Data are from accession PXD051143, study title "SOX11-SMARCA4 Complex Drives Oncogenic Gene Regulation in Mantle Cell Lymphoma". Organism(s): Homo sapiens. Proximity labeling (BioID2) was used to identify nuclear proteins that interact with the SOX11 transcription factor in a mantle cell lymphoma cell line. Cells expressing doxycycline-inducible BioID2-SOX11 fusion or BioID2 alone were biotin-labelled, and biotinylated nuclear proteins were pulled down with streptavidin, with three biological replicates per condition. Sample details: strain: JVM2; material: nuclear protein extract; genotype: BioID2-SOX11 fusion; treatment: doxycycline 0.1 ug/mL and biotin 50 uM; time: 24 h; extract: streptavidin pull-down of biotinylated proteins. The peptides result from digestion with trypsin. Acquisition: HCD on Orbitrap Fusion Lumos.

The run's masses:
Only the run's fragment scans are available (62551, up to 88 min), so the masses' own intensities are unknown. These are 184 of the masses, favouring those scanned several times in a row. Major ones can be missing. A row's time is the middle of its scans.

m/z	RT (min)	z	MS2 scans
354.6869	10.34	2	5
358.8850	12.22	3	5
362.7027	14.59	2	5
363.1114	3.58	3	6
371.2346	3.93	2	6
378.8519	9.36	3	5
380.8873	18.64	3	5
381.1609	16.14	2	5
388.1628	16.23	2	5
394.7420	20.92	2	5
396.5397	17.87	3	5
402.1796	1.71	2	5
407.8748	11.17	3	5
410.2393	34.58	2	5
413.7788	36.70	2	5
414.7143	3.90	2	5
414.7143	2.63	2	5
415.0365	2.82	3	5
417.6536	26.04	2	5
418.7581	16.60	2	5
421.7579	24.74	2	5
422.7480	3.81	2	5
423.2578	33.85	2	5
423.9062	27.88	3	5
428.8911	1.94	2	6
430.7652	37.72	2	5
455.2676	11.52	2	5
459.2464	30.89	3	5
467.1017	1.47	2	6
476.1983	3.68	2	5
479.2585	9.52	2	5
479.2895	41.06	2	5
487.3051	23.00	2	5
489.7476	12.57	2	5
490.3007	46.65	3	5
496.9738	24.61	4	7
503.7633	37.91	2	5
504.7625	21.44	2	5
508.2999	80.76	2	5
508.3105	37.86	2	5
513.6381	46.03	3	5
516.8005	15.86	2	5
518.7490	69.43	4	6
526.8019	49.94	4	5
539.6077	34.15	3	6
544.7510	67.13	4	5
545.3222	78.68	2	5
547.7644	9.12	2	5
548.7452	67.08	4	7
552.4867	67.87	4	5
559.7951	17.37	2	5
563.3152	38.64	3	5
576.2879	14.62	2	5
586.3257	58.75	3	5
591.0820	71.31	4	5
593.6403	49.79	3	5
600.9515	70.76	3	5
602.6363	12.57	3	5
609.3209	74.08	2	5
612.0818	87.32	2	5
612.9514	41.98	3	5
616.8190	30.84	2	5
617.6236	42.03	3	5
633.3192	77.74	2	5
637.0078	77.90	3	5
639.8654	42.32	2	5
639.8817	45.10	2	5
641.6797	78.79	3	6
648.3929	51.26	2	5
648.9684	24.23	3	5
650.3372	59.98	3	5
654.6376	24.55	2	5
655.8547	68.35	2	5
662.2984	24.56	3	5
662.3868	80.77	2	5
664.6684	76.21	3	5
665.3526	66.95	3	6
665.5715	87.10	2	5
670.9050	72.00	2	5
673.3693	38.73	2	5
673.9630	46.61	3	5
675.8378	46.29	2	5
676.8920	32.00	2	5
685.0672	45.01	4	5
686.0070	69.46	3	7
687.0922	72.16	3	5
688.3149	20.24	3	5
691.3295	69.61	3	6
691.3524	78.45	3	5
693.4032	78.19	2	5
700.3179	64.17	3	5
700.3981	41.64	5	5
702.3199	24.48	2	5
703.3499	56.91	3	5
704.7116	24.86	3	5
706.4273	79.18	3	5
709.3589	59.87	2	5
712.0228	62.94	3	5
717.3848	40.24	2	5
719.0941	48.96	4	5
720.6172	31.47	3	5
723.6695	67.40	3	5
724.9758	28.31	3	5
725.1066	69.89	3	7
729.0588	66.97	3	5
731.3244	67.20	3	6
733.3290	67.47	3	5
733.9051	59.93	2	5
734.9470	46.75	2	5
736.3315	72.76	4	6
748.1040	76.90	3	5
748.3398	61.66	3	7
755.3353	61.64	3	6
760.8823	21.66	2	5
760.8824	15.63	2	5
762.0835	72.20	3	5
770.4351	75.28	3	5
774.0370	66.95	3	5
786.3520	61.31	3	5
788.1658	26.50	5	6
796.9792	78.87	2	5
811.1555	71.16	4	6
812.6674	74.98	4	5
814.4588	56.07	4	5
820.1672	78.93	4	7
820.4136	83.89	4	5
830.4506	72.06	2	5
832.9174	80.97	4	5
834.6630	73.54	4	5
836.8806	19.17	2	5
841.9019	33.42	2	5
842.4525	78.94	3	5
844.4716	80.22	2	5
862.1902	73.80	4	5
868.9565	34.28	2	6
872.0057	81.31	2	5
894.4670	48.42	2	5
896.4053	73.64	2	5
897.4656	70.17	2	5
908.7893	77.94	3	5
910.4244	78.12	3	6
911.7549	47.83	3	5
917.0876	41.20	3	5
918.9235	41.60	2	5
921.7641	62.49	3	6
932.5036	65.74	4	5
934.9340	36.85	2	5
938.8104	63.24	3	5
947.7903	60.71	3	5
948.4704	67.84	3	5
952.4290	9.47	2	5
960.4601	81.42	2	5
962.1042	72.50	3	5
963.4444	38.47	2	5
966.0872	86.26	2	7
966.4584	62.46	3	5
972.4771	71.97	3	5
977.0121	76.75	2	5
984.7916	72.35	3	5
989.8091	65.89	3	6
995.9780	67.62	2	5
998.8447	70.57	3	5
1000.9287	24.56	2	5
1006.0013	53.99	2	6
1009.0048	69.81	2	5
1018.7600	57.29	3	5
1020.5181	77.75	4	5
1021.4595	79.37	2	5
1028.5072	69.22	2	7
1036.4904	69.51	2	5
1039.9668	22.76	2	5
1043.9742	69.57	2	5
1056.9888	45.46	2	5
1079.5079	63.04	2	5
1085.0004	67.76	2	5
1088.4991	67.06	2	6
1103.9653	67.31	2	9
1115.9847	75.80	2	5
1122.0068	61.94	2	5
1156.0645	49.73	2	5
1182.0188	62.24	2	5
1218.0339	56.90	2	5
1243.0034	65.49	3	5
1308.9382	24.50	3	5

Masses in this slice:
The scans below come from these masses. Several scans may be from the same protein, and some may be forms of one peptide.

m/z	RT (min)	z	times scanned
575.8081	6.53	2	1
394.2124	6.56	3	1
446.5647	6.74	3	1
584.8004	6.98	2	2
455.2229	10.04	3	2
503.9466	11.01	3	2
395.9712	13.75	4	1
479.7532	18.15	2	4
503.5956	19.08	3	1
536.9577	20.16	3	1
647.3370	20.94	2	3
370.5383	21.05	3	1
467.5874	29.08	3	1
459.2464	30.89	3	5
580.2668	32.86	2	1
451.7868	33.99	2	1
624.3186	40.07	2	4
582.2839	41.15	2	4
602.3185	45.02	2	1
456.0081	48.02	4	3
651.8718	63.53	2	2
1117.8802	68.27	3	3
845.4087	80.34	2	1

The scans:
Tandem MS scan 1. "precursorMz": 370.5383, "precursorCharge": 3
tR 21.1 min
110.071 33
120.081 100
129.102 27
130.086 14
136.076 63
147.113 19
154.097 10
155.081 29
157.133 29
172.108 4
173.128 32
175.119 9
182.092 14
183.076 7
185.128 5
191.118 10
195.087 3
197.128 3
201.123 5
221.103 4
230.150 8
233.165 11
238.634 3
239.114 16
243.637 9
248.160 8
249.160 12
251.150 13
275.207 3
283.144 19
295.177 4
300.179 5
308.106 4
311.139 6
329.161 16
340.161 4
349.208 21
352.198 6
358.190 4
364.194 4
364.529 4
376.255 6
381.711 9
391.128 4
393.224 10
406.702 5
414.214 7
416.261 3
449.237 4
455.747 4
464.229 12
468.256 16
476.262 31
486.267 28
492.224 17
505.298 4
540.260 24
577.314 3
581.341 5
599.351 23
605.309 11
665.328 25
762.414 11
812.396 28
Best candidate: AIIFC(cam)ETKK (very strong)
Source protein: ATP-dependent RNA helicase DDX50 (DDX50, Q9BQ39)
Interpreted peaks: 120.081 [imm. F], 129.102 [y1-H2O], 130.086 [y1-NH3], 147.113 [y1], 157.133 [a2], 185.128 [b2], 275.207 [y2], 376.255 [y3], 391.128 [internal-C(cam)ET], 406.702 [y6²⁺], 505.298 [y4], 577.314 [a5], 605.309 [b5], 665.328 [y5], 812.396 [y6]
Further peaks fit a co-eluting peptide: QAFYLHTTK, charge 3, m/z 370.20; its peaks: 248.160 [y2], 349.208 [y3], 486.267 [y4], 599.351 [y5], 762.414 [y6]

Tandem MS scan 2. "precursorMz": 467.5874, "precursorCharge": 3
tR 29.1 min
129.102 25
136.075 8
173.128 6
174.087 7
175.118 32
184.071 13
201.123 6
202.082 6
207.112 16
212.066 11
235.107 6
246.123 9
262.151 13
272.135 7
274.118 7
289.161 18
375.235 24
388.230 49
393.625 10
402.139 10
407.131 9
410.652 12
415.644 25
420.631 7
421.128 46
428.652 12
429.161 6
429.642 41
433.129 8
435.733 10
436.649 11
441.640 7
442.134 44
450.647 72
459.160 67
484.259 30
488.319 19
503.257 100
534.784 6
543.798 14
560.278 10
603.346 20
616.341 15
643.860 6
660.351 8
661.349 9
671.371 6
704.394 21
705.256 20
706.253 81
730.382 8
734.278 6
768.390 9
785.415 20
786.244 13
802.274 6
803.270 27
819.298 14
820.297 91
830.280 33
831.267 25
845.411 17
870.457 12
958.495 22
Best candidate: NSLKIDNLDVNR (very strong)
Source protein: PC4 and SFRS1-interacting protein (PSIP1, O75475)
Interpreted peaks: 174.087 [a2], 175.118 [y1], 184.071 [b2-H2O], 202.082 [b2], 272.135 [y2-NH3], 289.161 [y2], 388.230 [y3], 503.257 [y4], 543.798 [y9²⁺], 616.341 [y5], 643.860 [y11²⁺], 671.371 [b6], 730.382 [y6], 768.390 [b7-NH3], 785.415 [b7], 845.411 [y7], 958.495 [y8]

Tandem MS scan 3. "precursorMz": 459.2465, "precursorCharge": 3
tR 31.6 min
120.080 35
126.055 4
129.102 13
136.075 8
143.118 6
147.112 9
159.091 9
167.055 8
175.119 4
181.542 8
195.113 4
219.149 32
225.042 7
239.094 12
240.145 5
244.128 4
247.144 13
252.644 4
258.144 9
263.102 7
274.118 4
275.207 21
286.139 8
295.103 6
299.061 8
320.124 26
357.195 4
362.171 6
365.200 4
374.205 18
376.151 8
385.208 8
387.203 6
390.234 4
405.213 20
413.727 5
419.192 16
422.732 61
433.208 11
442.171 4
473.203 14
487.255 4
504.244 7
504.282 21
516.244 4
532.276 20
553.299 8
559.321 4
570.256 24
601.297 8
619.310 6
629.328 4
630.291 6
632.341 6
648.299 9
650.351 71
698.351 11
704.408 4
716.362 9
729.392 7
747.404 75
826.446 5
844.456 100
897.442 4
Best candidate: VFDGIPPPYDKK (very strong)
Source protein: Large ribosomal subunit protein uL13 (RPL13A, P40429) (or a close relative)
Interpreted peaks: 120.080 [imm. F], 129.102 [y1-H2O], 136.075 [imm. Y], 147.112 [y1], 195.113 [internal-PP], 219.149 [a2], 244.128 [internal-DK], 247.144 [b2], 263.102 [internal-FD], 275.207 [y2], 286.139 [internal-DGI], 320.124 [internal-FDG], 362.171 [b3], 365.200 [y6-H2O²⁺], 374.205 [y6²⁺], 376.151 [internal-PYD], 390.234 [y3], 413.727 [y7-H2O²⁺], 419.192 [b4], 422.732 [y7²⁺], 433.208 [internal-FDGI], 473.203 [internal-PPYD], 504.244 [internal-PYDK], 504.282 [a5], 532.276 [b5], 553.299 [y4], 570.256 [internal-PPPYD], 601.297 [internal-PPYDK], 629.328 [b6], 632.341 [y5-H2O], 650.351 [y5], 698.351 [internal-PPPYDK], 729.392 [y6-H2O], 747.404 [y6], 826.446 [y7-H2O], 844.456 [y7]

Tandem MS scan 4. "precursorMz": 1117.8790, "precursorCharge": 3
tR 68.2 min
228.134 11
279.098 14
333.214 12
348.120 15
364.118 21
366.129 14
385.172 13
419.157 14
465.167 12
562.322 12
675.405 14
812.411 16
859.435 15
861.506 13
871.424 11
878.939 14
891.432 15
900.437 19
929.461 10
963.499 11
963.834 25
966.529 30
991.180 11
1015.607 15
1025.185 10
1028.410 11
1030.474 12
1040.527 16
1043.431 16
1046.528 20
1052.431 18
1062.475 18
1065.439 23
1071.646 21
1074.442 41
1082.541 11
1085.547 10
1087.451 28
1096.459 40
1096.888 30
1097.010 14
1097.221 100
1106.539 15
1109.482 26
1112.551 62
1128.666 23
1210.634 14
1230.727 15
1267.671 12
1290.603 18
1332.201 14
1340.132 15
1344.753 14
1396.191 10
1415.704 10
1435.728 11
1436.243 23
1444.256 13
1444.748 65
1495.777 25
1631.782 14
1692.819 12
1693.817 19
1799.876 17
Best candidate: SEM(ox)TPEELQKREEEEFNTGPLSVLTQSVK (strong)
Source protein: Small nuclear ribonucleoprotein Sm D2 (SNRPD2, P62316)
Interpreted peaks: 333.214 [y3], 364.118 [b3], 465.167 [b4], 562.322 [y5], 675.405 [y6], 861.506 [y8], 1043.431 [b9-H2O], 1071.646 [y10], 1128.666 [y11], 1435.728 [y25-NH3²⁺]

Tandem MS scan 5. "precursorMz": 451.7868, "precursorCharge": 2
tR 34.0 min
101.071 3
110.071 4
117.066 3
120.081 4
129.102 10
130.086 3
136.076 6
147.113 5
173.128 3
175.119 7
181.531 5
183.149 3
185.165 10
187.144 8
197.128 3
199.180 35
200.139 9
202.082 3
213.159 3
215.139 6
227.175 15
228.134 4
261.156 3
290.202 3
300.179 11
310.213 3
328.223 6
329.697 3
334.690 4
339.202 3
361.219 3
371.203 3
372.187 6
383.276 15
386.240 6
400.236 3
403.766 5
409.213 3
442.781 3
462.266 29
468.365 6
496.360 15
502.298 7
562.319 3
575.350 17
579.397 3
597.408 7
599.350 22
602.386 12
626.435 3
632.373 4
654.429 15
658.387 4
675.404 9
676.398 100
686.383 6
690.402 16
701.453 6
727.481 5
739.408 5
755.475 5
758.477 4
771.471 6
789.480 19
Best candidate: LLTLVSTR (weak) / ILTITVSR (weak)
More than one peptide fits the precursor and some of the fragments.
Source protein: Bromodomain adjacent to zinc finger domain protein 1A (BAZ1A, Q9NRL2), if the peptide is right
Interpreted peaks, assuming the first: 175.119 [y1], 185.165 [internal-LV-CO], 187.144 [internal-LT-CO], 197.128 [internal-LT-H2O], 199.180 [a2], 213.159 [internal-LV], 215.139 [internal-LT], 227.175 [b2], 310.213 [b3-H2O], 328.223 [b3], 329.697 [y6-H2O²⁺], 386.240 [y7-H2O²⁺], 442.781 [parent-H2O²⁺], 462.266 [y4], 575.350 [y5], 658.387 [y6-H2O], 676.398 [y6], 771.471 [y7-H2O], 789.480 [y7]

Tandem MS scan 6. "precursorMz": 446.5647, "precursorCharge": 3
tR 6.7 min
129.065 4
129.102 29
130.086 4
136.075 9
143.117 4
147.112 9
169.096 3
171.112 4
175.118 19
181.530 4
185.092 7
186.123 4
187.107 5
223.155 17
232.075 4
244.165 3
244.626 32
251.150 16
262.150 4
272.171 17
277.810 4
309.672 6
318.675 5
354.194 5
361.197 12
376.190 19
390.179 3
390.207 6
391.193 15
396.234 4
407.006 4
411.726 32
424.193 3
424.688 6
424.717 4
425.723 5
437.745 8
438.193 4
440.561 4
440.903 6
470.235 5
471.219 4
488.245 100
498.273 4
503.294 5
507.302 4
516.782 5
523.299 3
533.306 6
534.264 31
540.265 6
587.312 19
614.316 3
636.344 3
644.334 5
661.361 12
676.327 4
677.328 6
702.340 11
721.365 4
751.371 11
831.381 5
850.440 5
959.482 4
Best candidate: HIQKEDVPSER (very strong)
Source protein: Alpha-S1-casein (CSN1S1, P02662, Bos taurus), a common contaminant
Interpreted peaks: 175.118 [y1], 185.092 [internal-PS], 223.155 [a2], 244.626 [y4²⁺], 251.150 [b2], 309.672 [b5-H2O²⁺], 318.675 [b5²⁺], 361.197 [b3-H2O], 376.190 [b6²⁺], 391.193 [y3], 425.723 [b7²⁺], 440.561 [parent-H2O³⁺], 470.235 [y4-H2O], 471.219 [y4-NH3], 488.245 [y4], 507.302 [b4], 587.312 [y5], 636.344 [b5], 702.340 [y6], 751.371 [b6], 831.381 [y7], 850.440 [b7], 959.482 [y8]

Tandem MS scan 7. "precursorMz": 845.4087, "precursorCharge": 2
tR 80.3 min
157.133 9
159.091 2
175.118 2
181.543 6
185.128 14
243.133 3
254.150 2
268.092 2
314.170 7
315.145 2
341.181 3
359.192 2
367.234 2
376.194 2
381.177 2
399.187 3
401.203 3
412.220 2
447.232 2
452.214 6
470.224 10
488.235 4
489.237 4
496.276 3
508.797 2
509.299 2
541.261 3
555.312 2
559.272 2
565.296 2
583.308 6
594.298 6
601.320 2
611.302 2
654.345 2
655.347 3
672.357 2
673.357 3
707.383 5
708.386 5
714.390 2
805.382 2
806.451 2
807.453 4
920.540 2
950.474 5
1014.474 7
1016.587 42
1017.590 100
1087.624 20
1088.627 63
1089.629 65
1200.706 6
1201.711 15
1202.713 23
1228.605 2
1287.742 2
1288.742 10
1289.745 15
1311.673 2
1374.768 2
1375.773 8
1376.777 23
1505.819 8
Best candidate: WQFTLPMM(ox)STLYR (weak) / WQFTLPM(ox)MSTLYR (weak)
The fragments leave the site open.
Source protein: Pre-mRNA-processing-splicing factor 8 (PRPF8, Q6P2Q9)
Interpreted peaks, assuming the first: 159.091 [imm. W], 175.118 [y1], 315.145 [b2], 950.474 [y8-CH4SO], 1014.474 [y8], 1228.605 [y10], 1311.673 [y11-CH4SO]
Further peaks fit a co-eluting peptide: ALESSIAPIVIFASNR, charge 2, m/z 844.47; its peaks: 185.128 [b2], 314.170 [b3], 376.194 [y3], 401.203 [b4], 447.232 [y4], 488.235 [b5], 594.298 [y5], 601.320 [b6], 672.357 [b7], 707.383 [y6], 806.451 [y7], 1016.587 [y9], 1087.624 [y10], 1200.706 [y11], 1287.742 [y12], 1374.768 [y13]

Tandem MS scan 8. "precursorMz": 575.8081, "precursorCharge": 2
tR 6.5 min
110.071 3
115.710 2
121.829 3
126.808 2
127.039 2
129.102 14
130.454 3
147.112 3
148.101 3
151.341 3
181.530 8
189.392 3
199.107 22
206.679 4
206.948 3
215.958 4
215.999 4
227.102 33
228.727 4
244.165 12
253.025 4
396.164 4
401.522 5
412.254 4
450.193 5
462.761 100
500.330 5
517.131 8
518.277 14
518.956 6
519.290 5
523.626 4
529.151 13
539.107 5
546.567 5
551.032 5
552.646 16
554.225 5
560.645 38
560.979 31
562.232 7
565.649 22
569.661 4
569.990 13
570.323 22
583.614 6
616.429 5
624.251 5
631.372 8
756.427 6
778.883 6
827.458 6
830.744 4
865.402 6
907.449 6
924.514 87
Best candidate: PEPTK(fo)SAPAPK (weak) / PEPT(fo)KSAPAPK (very weak)
The fragments leave the site open.
Source protein: Histone H2B type 1-D (H2BC5, P58876)
Interpreted peaks, assuming the first: 129.102 [y1-H2O], 147.112 [y1], 199.107 [a2], 227.102 [b2], 244.165 [y2], 412.254 [y4], 462.761 [y9²⁺], 518.277 [y10-H2O²⁺], 570.323 [y6], 827.458 [y8], 907.449 [b9], 924.514 [y9]

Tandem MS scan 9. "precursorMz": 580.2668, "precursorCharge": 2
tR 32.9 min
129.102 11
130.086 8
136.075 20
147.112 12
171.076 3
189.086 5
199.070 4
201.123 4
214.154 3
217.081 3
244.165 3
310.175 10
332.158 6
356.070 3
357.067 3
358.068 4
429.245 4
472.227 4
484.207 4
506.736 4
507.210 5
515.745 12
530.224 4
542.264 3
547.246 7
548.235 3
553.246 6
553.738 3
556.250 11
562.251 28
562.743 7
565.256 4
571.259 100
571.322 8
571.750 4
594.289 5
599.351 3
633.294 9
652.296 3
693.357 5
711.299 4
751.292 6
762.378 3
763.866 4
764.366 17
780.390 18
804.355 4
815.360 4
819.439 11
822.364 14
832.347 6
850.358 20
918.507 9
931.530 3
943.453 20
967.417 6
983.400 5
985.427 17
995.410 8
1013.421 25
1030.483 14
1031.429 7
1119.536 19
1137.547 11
Best candidate: unknown

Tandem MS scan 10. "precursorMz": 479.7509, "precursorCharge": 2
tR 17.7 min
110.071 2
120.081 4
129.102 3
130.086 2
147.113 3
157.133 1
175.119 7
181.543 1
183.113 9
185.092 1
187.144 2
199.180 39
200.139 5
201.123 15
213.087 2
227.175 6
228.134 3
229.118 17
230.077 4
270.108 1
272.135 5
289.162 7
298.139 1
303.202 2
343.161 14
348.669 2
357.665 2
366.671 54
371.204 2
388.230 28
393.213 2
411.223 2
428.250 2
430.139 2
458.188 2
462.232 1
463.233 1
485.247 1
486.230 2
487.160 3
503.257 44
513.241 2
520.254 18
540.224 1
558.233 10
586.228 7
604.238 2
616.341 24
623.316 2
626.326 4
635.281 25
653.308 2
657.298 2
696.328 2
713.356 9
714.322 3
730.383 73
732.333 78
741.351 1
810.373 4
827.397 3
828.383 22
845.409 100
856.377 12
Against scan 2, the neutral mass is about 442.25 Da lighter. Shared peaks include that scan's y1, y2, y3, y4, y5, y6 and y7. Moved by the same mass: scan 2's b6 to 229.118 (b2 here), b7 to 343.161 (b3 here).
Best candidate: IDNLDVNR (very strong)
Source protein: PC4 and SFRS1-interacting protein (PSIP1, O75475)
Interpreted peaks: 175.119 [y1], 200.139 [internal-NL-CO], 201.123 [a2], 228.134 [internal-NL], 229.118 [b2], 230.077 [internal-DN], 272.135 [y2-NH3], 289.162 [y2], 343.161 [b3], 371.204 [y3-NH3], 388.230 [y3], 458.188 [internal-DNLD], 485.247 [y4-H2O], 486.230 [y4-NH3], 503.257 [y4], 616.341 [y5], 653.308 [b6-NH3], 713.356 [y6-NH3], 730.383 [y6], 827.397 [y7-H2O], 828.383 [y7-NH3], 845.409 [y7]

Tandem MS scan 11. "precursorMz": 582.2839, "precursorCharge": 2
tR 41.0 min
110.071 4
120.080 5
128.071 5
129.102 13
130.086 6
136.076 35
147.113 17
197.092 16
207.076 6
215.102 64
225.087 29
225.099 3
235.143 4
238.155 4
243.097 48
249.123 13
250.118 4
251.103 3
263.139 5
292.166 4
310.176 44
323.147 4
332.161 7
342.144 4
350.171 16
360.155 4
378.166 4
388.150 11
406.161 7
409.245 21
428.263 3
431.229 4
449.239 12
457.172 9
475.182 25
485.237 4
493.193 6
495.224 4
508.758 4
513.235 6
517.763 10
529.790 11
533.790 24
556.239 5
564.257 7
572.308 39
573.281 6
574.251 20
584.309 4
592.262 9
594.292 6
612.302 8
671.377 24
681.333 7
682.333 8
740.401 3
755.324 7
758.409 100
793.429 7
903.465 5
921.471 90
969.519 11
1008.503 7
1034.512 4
Best candidate: (+26)-ESYSVYVYK (strong)
Source protein: Histone H2B type 1-D (H2BC5, P58876) (or a close relative)
Interpreted peaks: 128.071 [a1], 129.102 [y1-H2O], 130.086 [y1-NH3], 136.076 [imm. Y], 147.113 [y1], 215.102 [a2], 225.087 [b2-H2O], 235.143 [internal-VY-CO], 243.097 [b2], 251.103 [internal-SY], 263.139 [internal-VY], 292.166 [y2-H2O], 310.176 [y2], 332.161 [internal-YSV-H2O], 350.171 [internal-YSV], 378.166 [a3], 388.150 [b3-H2O], 406.161 [b3], 409.245 [y3], 449.239 [internal-SVYV], 475.182 [b4-H2O], 493.193 [b4], 513.235 [internal-YSVY], 572.308 [y4], 573.281 [parent-H2O²⁺], 574.251 [b5-H2O], 592.262 [b5], 671.377 [y5], 740.401 [y6-H2O], 755.324 [b6], 758.409 [y6], 903.465 [y7-H2O], 921.471 [y7], 1008.503 [y8]

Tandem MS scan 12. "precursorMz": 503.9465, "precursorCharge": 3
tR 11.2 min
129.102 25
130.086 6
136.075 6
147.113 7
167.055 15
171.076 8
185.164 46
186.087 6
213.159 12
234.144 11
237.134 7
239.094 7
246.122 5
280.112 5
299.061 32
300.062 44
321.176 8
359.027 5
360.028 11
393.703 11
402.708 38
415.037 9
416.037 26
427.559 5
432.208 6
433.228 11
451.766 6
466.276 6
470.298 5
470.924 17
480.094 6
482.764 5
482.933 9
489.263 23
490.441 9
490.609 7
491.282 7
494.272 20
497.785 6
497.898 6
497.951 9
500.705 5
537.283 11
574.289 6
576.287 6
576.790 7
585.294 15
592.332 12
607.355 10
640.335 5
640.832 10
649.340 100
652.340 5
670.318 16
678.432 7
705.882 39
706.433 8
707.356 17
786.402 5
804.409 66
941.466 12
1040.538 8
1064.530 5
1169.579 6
Best candidate: VLKQ(deam)VHPDTGISSK (very strong)
Source protein: Histone H2B type 1-D (H2BC5, P58876) (or a close relative)
Interpreted peaks: 129.102 [y1-H2O], 130.086 [y1-NH3], 147.113 [y1], 185.164 [a2], 213.159 [b2], 234.144 [y2], 237.134 [internal-VH], 321.176 [y3], 393.703 [y8-H2O²⁺], 402.708 [y8²⁺], 433.228 [y12³⁺], 470.298 [b4], 470.924 [y13³⁺], 491.282 [y5], 494.272 [internal-KQ(deam)VH], 576.287 [y11-H2O²⁺], 576.790 [y11-H2O²⁺ M+1], 585.294 [y11²⁺], 592.332 [y6], 640.335 [y12-H2O²⁺], 640.832 [y12-NH3²⁺], 649.340 [y12²⁺], 705.882 [y13²⁺], 707.356 [y7], 786.402 [y8-H2O], 804.409 [y8], 941.466 [y9], 1040.538 [y10], 1169.579 [y11]

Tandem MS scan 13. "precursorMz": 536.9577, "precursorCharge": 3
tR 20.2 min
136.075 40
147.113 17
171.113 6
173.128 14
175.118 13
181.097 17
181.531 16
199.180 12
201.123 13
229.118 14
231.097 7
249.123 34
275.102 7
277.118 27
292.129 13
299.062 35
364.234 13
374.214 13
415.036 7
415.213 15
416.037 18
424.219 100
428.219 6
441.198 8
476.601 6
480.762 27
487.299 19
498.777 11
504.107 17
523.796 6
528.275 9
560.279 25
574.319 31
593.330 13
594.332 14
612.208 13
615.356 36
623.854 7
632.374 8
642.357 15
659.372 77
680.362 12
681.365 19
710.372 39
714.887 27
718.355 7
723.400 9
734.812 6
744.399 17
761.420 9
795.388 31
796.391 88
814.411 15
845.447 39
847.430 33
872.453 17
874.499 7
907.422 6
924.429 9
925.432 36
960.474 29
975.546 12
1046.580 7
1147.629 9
Best candidate: YQAVTATLEEK(lac)RK (moderate)
Source protein: Large ribosomal subunit protein uL13 (RPL13A, P40429) (or a close relative), if the peptide is right
Interpreted peaks: 136.075 [imm. Y], 147.113 [y1], 275.102 [b2-NH3], 292.129 [b2], 523.796 [y8²⁺], 574.319 [y9²⁺], 623.854 [y10²⁺], 632.374 [y4], 659.372 [y11²⁺], 714.887 [y12-NH3²⁺], 723.400 [y12²⁺], 761.420 [y5], 874.499 [y6], 960.474 [b9-NH3], 975.546 [y7], 1046.580 [y8], 1147.629 [y9]

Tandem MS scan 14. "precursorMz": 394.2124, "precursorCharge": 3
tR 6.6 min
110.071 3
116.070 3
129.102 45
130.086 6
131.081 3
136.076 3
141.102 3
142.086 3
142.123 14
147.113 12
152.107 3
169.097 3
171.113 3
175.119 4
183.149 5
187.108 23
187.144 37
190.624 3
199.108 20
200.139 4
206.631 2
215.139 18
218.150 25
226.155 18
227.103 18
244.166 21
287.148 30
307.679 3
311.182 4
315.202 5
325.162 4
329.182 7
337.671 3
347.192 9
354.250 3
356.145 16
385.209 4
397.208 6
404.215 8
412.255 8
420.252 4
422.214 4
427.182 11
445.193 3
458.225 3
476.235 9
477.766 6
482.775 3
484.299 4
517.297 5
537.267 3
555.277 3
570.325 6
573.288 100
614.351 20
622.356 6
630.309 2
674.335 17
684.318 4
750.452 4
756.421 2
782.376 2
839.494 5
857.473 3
Best candidate: PEPTK(cm)SAPAPK (moderate)
Source protein: Histone H2B type 1-D (H2BC5, P58876), if the peptide is right
Interpreted peaks: 129.102 [y1-H2O], 130.086 [y1-NH3], 147.113 [y1], 199.108 [a2], 206.631 [y4²⁺], 226.155 [y2-H2O], 227.103 [b2], 244.166 [y2], 315.202 [y3], 412.255 [y4], 477.766 [y9²⁺], 570.325 [y6], 756.421 [y7], 857.473 [y8]

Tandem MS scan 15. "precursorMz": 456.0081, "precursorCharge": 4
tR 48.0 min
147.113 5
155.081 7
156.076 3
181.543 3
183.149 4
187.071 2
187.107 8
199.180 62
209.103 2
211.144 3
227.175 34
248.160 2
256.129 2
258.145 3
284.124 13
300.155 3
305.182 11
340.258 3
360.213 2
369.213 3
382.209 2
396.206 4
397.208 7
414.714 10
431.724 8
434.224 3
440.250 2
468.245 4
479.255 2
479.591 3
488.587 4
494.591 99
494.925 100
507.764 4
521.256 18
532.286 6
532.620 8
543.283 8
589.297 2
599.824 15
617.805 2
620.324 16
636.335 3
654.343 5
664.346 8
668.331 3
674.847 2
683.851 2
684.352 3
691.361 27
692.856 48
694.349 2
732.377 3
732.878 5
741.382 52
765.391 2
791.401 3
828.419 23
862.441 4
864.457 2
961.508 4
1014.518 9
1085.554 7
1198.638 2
Best candidate: LLLPGELAK(cm)HAVSEGTK (moderate)
Source protein: Histone H2B type 1-D (H2BC5, P58876) (or a close relative), if the peptide is right
Interpreted peaks: 147.113 [y1], 155.081 [internal-PG], 183.149 [internal-LP-CO], 187.071 [internal-GE], 187.107 [internal-VS], 199.180 [a2], 209.103 [y4-NH3²⁺], 211.144 [internal-LP], 227.175 [b2], 248.160 [y2], 258.145 [internal-AK(cm)], 284.124 [internal-PGE], 300.155 [internal-GEL], 305.182 [y3], 340.258 [b3], 397.208 [internal-LPGE], 414.714 [y8²⁺], 434.224 [y4], 468.245 [internal-PGELA], 494.591 [y14³⁺], 494.925 [y14³⁺ M+1], 507.764 [y9²⁺], 521.256 [y5], 532.286 [y15³⁺], 532.620 [y15³⁺ M+1], 543.283 [y10²⁺], 599.824 [y11²⁺], 620.324 [y6], 654.343 [internal-PGELAK(cm)], 664.346 [y12²⁺], 683.851 [y13-H2O²⁺], 684.352 [y13-H2O²⁺ M+1], 691.361 [y7], 692.856 [y13²⁺], 732.377 [y14-H2O²⁺], 741.382 [y14²⁺], 828.419 [y8], 1014.518 [y9], 1085.554 [y10], 1198.638 [y11]

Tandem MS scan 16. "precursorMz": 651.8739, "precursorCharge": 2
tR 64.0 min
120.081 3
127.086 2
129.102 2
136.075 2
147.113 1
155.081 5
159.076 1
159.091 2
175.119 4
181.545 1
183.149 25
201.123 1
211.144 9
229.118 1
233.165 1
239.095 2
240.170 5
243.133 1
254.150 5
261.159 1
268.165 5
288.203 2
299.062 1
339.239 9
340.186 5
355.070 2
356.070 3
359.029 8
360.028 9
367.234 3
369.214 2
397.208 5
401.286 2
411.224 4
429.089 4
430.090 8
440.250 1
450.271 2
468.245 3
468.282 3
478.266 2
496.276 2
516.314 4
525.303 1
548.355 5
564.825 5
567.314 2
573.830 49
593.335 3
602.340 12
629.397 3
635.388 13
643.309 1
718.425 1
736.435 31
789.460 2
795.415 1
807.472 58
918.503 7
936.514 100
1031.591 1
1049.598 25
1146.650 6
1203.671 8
Best candidate: VGPIEATSFILR (very strong)
Source protein: Interleukin-27 subunit beta (EBI3, Q14213)
Interpreted peaks: 120.081 [imm. F], 127.086 [internal-GP-CO], 129.102 [a2], 155.081 [internal-GP], 175.119 [y1], 183.149 [internal-PI-CO], 211.144 [internal-PI], 233.165 [internal-FI-CO], 243.133 [internal-IE], 254.150 [b3], 261.159 [internal-FI], 268.165 [internal-GPI], 288.203 [y2], 339.239 [a4], 340.186 [internal-PIE], 367.234 [b4], 397.208 [internal-GPIE], 401.286 [y3], 411.224 [internal-PIEA], 468.282 [a5], 478.266 [b5-H2O], 496.276 [b5], 525.303 [y9²⁺], 548.355 [y4], 564.825 [y10-H2O²⁺], 567.314 [b6], 573.830 [y10²⁺], 593.335 [y11-H2O²⁺], 602.340 [y11²⁺], 635.388 [y5], 718.425 [y6-H2O], 736.435 [y6], 789.460 [y7-H2O], 807.472 [y7], 918.503 [y8-H2O], 936.514 [y8], 1031.591 [y9-H2O], 1049.598 [y9], 1146.650 [y10], 1203.671 [y11]

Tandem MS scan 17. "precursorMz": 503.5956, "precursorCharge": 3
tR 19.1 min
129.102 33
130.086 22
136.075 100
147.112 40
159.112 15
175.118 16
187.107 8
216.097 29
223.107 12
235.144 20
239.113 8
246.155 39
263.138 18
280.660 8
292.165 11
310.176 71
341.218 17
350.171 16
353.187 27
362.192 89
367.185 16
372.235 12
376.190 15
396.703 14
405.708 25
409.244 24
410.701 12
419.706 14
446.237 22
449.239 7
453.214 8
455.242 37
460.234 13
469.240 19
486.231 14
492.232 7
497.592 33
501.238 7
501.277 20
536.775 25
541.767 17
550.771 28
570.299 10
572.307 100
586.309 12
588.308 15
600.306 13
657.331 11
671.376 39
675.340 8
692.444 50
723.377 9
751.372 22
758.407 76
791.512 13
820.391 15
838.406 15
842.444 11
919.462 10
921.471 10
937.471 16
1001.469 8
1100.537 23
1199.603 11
Compared with scan 11, this peptide measures about 345.21 Da heavier. Shared peaks include that scan's y1, y2, y3, y4, y5, y6 and y7. Moved by the same mass: scan 11's b2 to 588.308 (b5 here), b3 to 751.372 (b6 here), b4 to 838.406 (b7 here), b5 to 937.471 (b8 here), b6 to 1100.537 (b9 here).
Best candidate: SRKESYSVYVYK (very strong)
Source protein: Histone H2B type 1-D (H2BC5, P58876) (or a close relative)
Interpreted peaks: 129.102 [y1-H2O], 130.086 [y1-NH3], 136.075 [imm. Y], 147.112 [y1], 159.112 [internal-SV-CO], 187.107 [internal-SV], 235.144 [internal-VY-CO], 263.138 [internal-VY], 292.165 [y2-H2O], 310.176 [y2], 350.171 [internal-YSV], 367.185 [b6-H2O²⁺], 372.235 [b3], 376.190 [b6²⁺], 409.244 [y3], 410.701 [b7-H2O²⁺], 419.706 [b7²⁺], 449.239 [internal-SVYV], 460.234 [b8-H2O²⁺], 469.240 [b8²⁺], 497.592 [parent-H2O³⁺], 501.277 [b4], 541.767 [b9-H2O²⁺], 550.771 [b9²⁺], 570.299 [b5-H2O], 572.307 [y4], 588.308 [b5], 600.306 [b10²⁺], 671.376 [y5], 723.377 [a6], 751.372 [b6], 758.407 [y6], 820.391 [b7-H2O], 838.406 [b7], 919.462 [b8-H2O], 921.471 [y7], 937.471 [b8], 1100.537 [b9], 1199.603 [b10]

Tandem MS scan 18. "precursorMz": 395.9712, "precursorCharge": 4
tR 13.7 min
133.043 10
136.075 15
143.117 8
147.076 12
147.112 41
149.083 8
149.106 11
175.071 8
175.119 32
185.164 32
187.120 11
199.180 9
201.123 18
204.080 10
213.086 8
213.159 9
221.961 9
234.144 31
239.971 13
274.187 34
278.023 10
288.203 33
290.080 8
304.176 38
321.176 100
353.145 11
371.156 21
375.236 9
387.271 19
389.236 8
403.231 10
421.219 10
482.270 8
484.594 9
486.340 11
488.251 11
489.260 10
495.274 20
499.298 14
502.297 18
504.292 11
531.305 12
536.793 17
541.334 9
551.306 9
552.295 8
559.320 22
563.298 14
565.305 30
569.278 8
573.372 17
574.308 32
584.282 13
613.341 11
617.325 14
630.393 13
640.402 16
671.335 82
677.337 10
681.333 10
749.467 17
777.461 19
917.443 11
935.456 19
Best candidate: no peptide assigned

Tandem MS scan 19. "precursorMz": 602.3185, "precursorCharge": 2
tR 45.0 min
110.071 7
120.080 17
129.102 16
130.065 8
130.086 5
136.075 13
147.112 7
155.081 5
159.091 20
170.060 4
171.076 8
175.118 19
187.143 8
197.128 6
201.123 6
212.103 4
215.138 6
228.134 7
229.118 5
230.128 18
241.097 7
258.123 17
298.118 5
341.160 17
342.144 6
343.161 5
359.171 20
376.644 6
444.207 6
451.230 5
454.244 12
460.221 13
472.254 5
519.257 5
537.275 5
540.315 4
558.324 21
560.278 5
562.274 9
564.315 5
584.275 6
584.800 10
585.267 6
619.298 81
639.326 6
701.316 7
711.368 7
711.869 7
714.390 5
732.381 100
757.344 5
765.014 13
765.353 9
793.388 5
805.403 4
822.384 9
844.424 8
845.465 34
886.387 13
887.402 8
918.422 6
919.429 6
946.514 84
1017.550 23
Best candidate: WATIIGQC(cam)VR (very strong)
Source protein: Serine protease FAM111A (FAM111A, Q96PZ2)
Interpreted peaks: 159.091 [imm. W], 175.118 [y1], 187.143 [internal-TI-CO], 197.128 [internal-TI-H2O], 215.138 [internal-TI], 230.128 [a2], 258.123 [b2], 341.160 [b3-H2O], 359.171 [b3], 454.244 [b4-H2O], 472.254 [b4], 562.274 [y4], 619.298 [y5], 732.381 [y6], 845.465 [y7], 946.514 [y8], 1017.550 [y9]

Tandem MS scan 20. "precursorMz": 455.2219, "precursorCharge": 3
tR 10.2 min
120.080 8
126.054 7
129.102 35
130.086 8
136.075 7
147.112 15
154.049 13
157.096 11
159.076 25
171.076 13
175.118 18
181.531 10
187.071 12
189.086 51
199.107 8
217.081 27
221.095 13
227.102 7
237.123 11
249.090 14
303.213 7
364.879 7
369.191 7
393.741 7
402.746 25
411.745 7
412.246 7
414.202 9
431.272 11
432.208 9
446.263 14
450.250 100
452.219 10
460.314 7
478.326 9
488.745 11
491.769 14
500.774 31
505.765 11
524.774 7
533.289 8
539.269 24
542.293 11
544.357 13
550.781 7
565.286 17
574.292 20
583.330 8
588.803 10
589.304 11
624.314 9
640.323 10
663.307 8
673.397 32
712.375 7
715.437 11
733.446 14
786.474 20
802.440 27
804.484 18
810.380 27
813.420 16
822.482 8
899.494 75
Best candidate: SEM(ox)TPEELQKR (very strong)
Source protein: Small nuclear ribonucleoprotein Sm D2 (SNRPD2, P62316)
Interpreted peaks: 175.118 [y1], 189.086 [a2], 199.107 [internal-TP], 217.081 [b2], 221.095 [internal-M(ox)T-CO], 227.102 [internal-PE], 249.090 [internal-M(ox)T], 303.213 [y2], 431.272 [y3], 450.250 [y7²⁺], 491.769 [y8-H2O²⁺], 500.774 [y8²⁺], 542.293 [y9-CH4SO²⁺], 544.357 [y4], 565.286 [y9-H2O²⁺], 574.292 [y9²⁺], 673.397 [y5], 802.440 [y6], 899.494 [y7]

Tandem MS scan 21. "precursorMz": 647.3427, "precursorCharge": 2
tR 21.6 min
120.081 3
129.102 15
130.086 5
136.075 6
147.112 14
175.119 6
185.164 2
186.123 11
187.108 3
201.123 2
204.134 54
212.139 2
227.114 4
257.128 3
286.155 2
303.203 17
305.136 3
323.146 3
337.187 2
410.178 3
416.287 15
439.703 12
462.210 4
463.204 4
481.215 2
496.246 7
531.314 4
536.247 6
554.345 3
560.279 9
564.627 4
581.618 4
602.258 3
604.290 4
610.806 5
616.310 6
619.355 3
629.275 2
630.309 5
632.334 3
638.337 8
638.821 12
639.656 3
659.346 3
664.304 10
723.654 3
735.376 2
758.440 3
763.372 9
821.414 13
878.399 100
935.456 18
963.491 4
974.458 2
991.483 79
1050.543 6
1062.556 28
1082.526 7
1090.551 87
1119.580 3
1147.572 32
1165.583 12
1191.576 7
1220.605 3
Best candidate: SRYEQVDLVGK (very strong)
Source protein: ATP-dependent RNA helicase DDX50 (DDX50, Q9BQ39)
Interpreted peaks: 129.102 [y1-H2O], 130.086 [y1-NH3], 136.075 [imm. Y], 147.112 [y1], 186.123 [y2-H2O], 187.108 [y2-NH3], 204.134 [y2], 227.114 [b2-NH3], 303.203 [y3], 416.287 [y4], 439.703 [b7²⁺], 496.246 [b8²⁺], 531.314 [y5], 536.247 [b4], 638.337 [parent-H2O²⁺], 664.304 [b5], 735.376 [a6], 758.440 [y7], 763.372 [b6], 878.399 [b7], 963.491 [a8], 974.458 [b8-NH3], 991.483 [b8], 1050.543 [y9], 1062.556 [a9], 1090.551 [b9], 1119.580 [a10], 1147.572 [b10]

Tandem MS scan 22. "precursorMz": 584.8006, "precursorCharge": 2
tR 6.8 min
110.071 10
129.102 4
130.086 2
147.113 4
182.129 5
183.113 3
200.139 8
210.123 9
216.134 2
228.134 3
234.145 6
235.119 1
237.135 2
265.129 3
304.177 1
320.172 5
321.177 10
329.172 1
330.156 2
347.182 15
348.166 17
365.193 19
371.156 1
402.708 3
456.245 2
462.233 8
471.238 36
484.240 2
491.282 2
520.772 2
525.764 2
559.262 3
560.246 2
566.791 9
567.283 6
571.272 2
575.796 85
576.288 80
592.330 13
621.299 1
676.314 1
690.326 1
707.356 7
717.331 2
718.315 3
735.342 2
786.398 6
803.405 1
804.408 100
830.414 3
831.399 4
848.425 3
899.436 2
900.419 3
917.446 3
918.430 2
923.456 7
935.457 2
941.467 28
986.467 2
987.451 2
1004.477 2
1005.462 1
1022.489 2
Relative to scan 12, the neutral mass is about 341.23 Da lighter. Shared peaks include scan 12's y2, y3, y5, y6, y7, y8, y8²⁺ and y9.
Best candidate: QVHPDTGISSK (very strong)
Source protein: Histone H2B type 1-D (H2BC5, P58876) (or a close relative)
Interpreted peaks: 110.071 [imm. H], 129.102 [y1-H2O], 130.086 [y1-NH3], 147.113 [y1], 200.139 [a2], 210.123 [b2-H2O], 216.134 [y2-H2O], 228.134 [b2], 234.145 [y2], 235.119 [internal-HP], 237.135 [internal-VH], 321.177 [y3], 347.182 [b3-H2O], 348.166 [b3-NH3], 365.193 [b3], 371.156 [internal-PDTG], 402.708 [y8²⁺], 462.233 [y9-H2O²⁺], 471.238 [y9²⁺], 484.240 [internal-PDTGI], 491.282 [y5], 520.772 [y10²⁺], 559.262 [b5-H2O], 560.246 [b5-NH3], 571.272 [internal-PDTGIS], 575.796 [parent-H2O²⁺], 576.288 [parent-NH3²⁺], 592.330 [y6], 690.326 [y7-NH3], 707.356 [y7], 717.331 [b7-H2O], 718.315 [b7-NH3], 735.342 [b7], 786.398 [y8-H2O], 804.408 [y8], 830.414 [b8-H2O], 831.399 [b8-NH3], 848.425 [b8], 917.446 [b9-H2O], 918.430 [b9-NH3], 923.456 [y9-H2O], 935.457 [b9], 941.467 [y9], 1004.477 [b10-H2O], 1005.462 [b10-NH3], 1022.489 [b10]

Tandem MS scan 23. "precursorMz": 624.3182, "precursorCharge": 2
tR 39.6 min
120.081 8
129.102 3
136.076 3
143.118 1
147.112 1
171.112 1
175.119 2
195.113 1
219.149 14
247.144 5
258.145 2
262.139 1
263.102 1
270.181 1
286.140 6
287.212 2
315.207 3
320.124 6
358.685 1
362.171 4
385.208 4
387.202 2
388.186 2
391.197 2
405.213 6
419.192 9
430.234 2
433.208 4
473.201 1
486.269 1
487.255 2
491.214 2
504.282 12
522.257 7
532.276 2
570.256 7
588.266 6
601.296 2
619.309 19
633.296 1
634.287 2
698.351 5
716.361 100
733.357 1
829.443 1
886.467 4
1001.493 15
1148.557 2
Compared with scan 3, this peptide measures about 128.10 Da lighter. Shared peaks include scan 3's b2, b3, b4, b5 and y1. Shifted by that mass, divided by the ion's charge: scan 3's y3 to 262.139 (y2 here), y5 to 522.257 (y4 here), y6 to 619.309 (y5 here), y7 to 716.361 (y6 here), y7²⁺ to 358.685 (y6²⁺ here).
Best candidate: VFDGIPPPYDK (very strong)
Source protein: Large ribosomal subunit protein uL13 (RPL13A, P40429) (or a close relative)
Interpreted peaks: 120.081 [imm. F], 129.102 [y1-H2O], 136.076 [imm. Y], 143.118 [internal-GI-CO], 147.112 [y1], 171.112 [internal-GI], 195.113 [internal-PP], 219.149 [a2], 247.144 [b2], 262.139 [y2], 263.102 [internal-FD], 286.140 [internal-DGI], 320.124 [internal-FDG], 358.685 [y6²⁺], 362.171 [b3], 391.197 [a4], 419.192 [b4], 433.208 [internal-FDGI], 473.201 [internal-PPYD], 504.282 [a5], 522.257 [y4], 532.276 [b5], 570.256 [internal-PPPYD], 601.296 [y5-H2O], 619.309 [y5], 698.351 [y6-H2O], 716.361 [y6], 829.443 [y7], 886.467 [y8], 1001.493 [y9], 1148.557 [y10]

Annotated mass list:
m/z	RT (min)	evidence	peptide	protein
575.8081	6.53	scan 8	PEPTK(fo)SAPAPK (site uncertain)	H2BC5
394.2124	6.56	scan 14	PEPTK(cm)SAPAPK (uncertain)	H2BC5, if the peptide is right
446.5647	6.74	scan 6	HIQKEDVPSER	CSN1S1 of Bos taurus, a contaminant
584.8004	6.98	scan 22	QVHPDTGISSK	H2BC5 (or a close relative)
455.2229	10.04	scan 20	SEM(ox)TPEELQKR	SNRPD2
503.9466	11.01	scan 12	VLKQ(deam)VHPDTGISSK	H2BC5 (or a close relative)
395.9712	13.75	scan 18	unknown	-
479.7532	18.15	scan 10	IDNLDVNR	PSIP1
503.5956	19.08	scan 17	SRKESYSVYVYK	H2BC5 (or a close relative)
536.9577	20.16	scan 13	YQAVTATLEEK(lac)RK (uncertain)	RPL13A (or a close relative), if the peptide is right
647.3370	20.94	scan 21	SRYEQVDLVGK	DDX50
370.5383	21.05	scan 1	AIIFC(cam)ETKK	DDX50
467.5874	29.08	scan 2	NSLKIDNLDVNR	PSIP1
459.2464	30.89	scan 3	VFDGIPPPYDKK	RPL13A (or a close relative)
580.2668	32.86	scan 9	unknown	-
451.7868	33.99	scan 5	LLTLVSTR (only a guess)	BAZ1A, if the peptide is right
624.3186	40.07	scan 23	VFDGIPPPYDK	RPL13A (or a close relative)
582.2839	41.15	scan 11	(+26)-ESYSVYVYK	H2BC5 (or a close relative)
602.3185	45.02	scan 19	WATIIGQC(cam)VR	FAM111A
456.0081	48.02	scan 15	LLLPGELAK(cm)HAVSEGTK (uncertain)	H2BC5 (or a close relative), if the peptide is right
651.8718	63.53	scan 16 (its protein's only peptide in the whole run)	VGPIEATSFILR	EBI3 (rests on one peptide)
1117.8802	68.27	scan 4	SEM(ox)TPEELQKREEEEFNTGPLSVLTQSVK	SNRPD2
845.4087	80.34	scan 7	WQFTLPMM(ox)STLYR (site uncertain)	PRPF8

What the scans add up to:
- Scans 1 and 21: 2 peptides of ATP-dependent RNA helicase DDX50 (DDX50, Q9BQ39). These scans cover residues 343-353 and 392-400 of its 737 residues.
- Scans 2 and 10: 2 peptides of PC4 and SFRS1-interacting protein (PSIP1, O75475). These scans cover residues 361-372 of its 530 residues.
- Scans 3 and 23: 2 peptides of Large ribosomal subunit protein uL13 (RPL13A, P40429). These scans cover residues 104-115 of its 203 residues. Each could also come from a close relative. Scan 13 may belong here too.
- Scans 4 and 20: 2 peptides of Small nuclear ribonucleoprotein Sm D2 (SNRPD2, P62316). These scans cover residues 9-37 of its 118 residues.
- Scans 8, 11, 12, 17 and 22: 5 peptides of Histone H2B type 1-D (H2BC5, P58876). These scans cover residues 2-12 and 33-58 of its 126 residues. 4 of the peptides could also come from a close relative. Scans 14 and 15 may belong here too.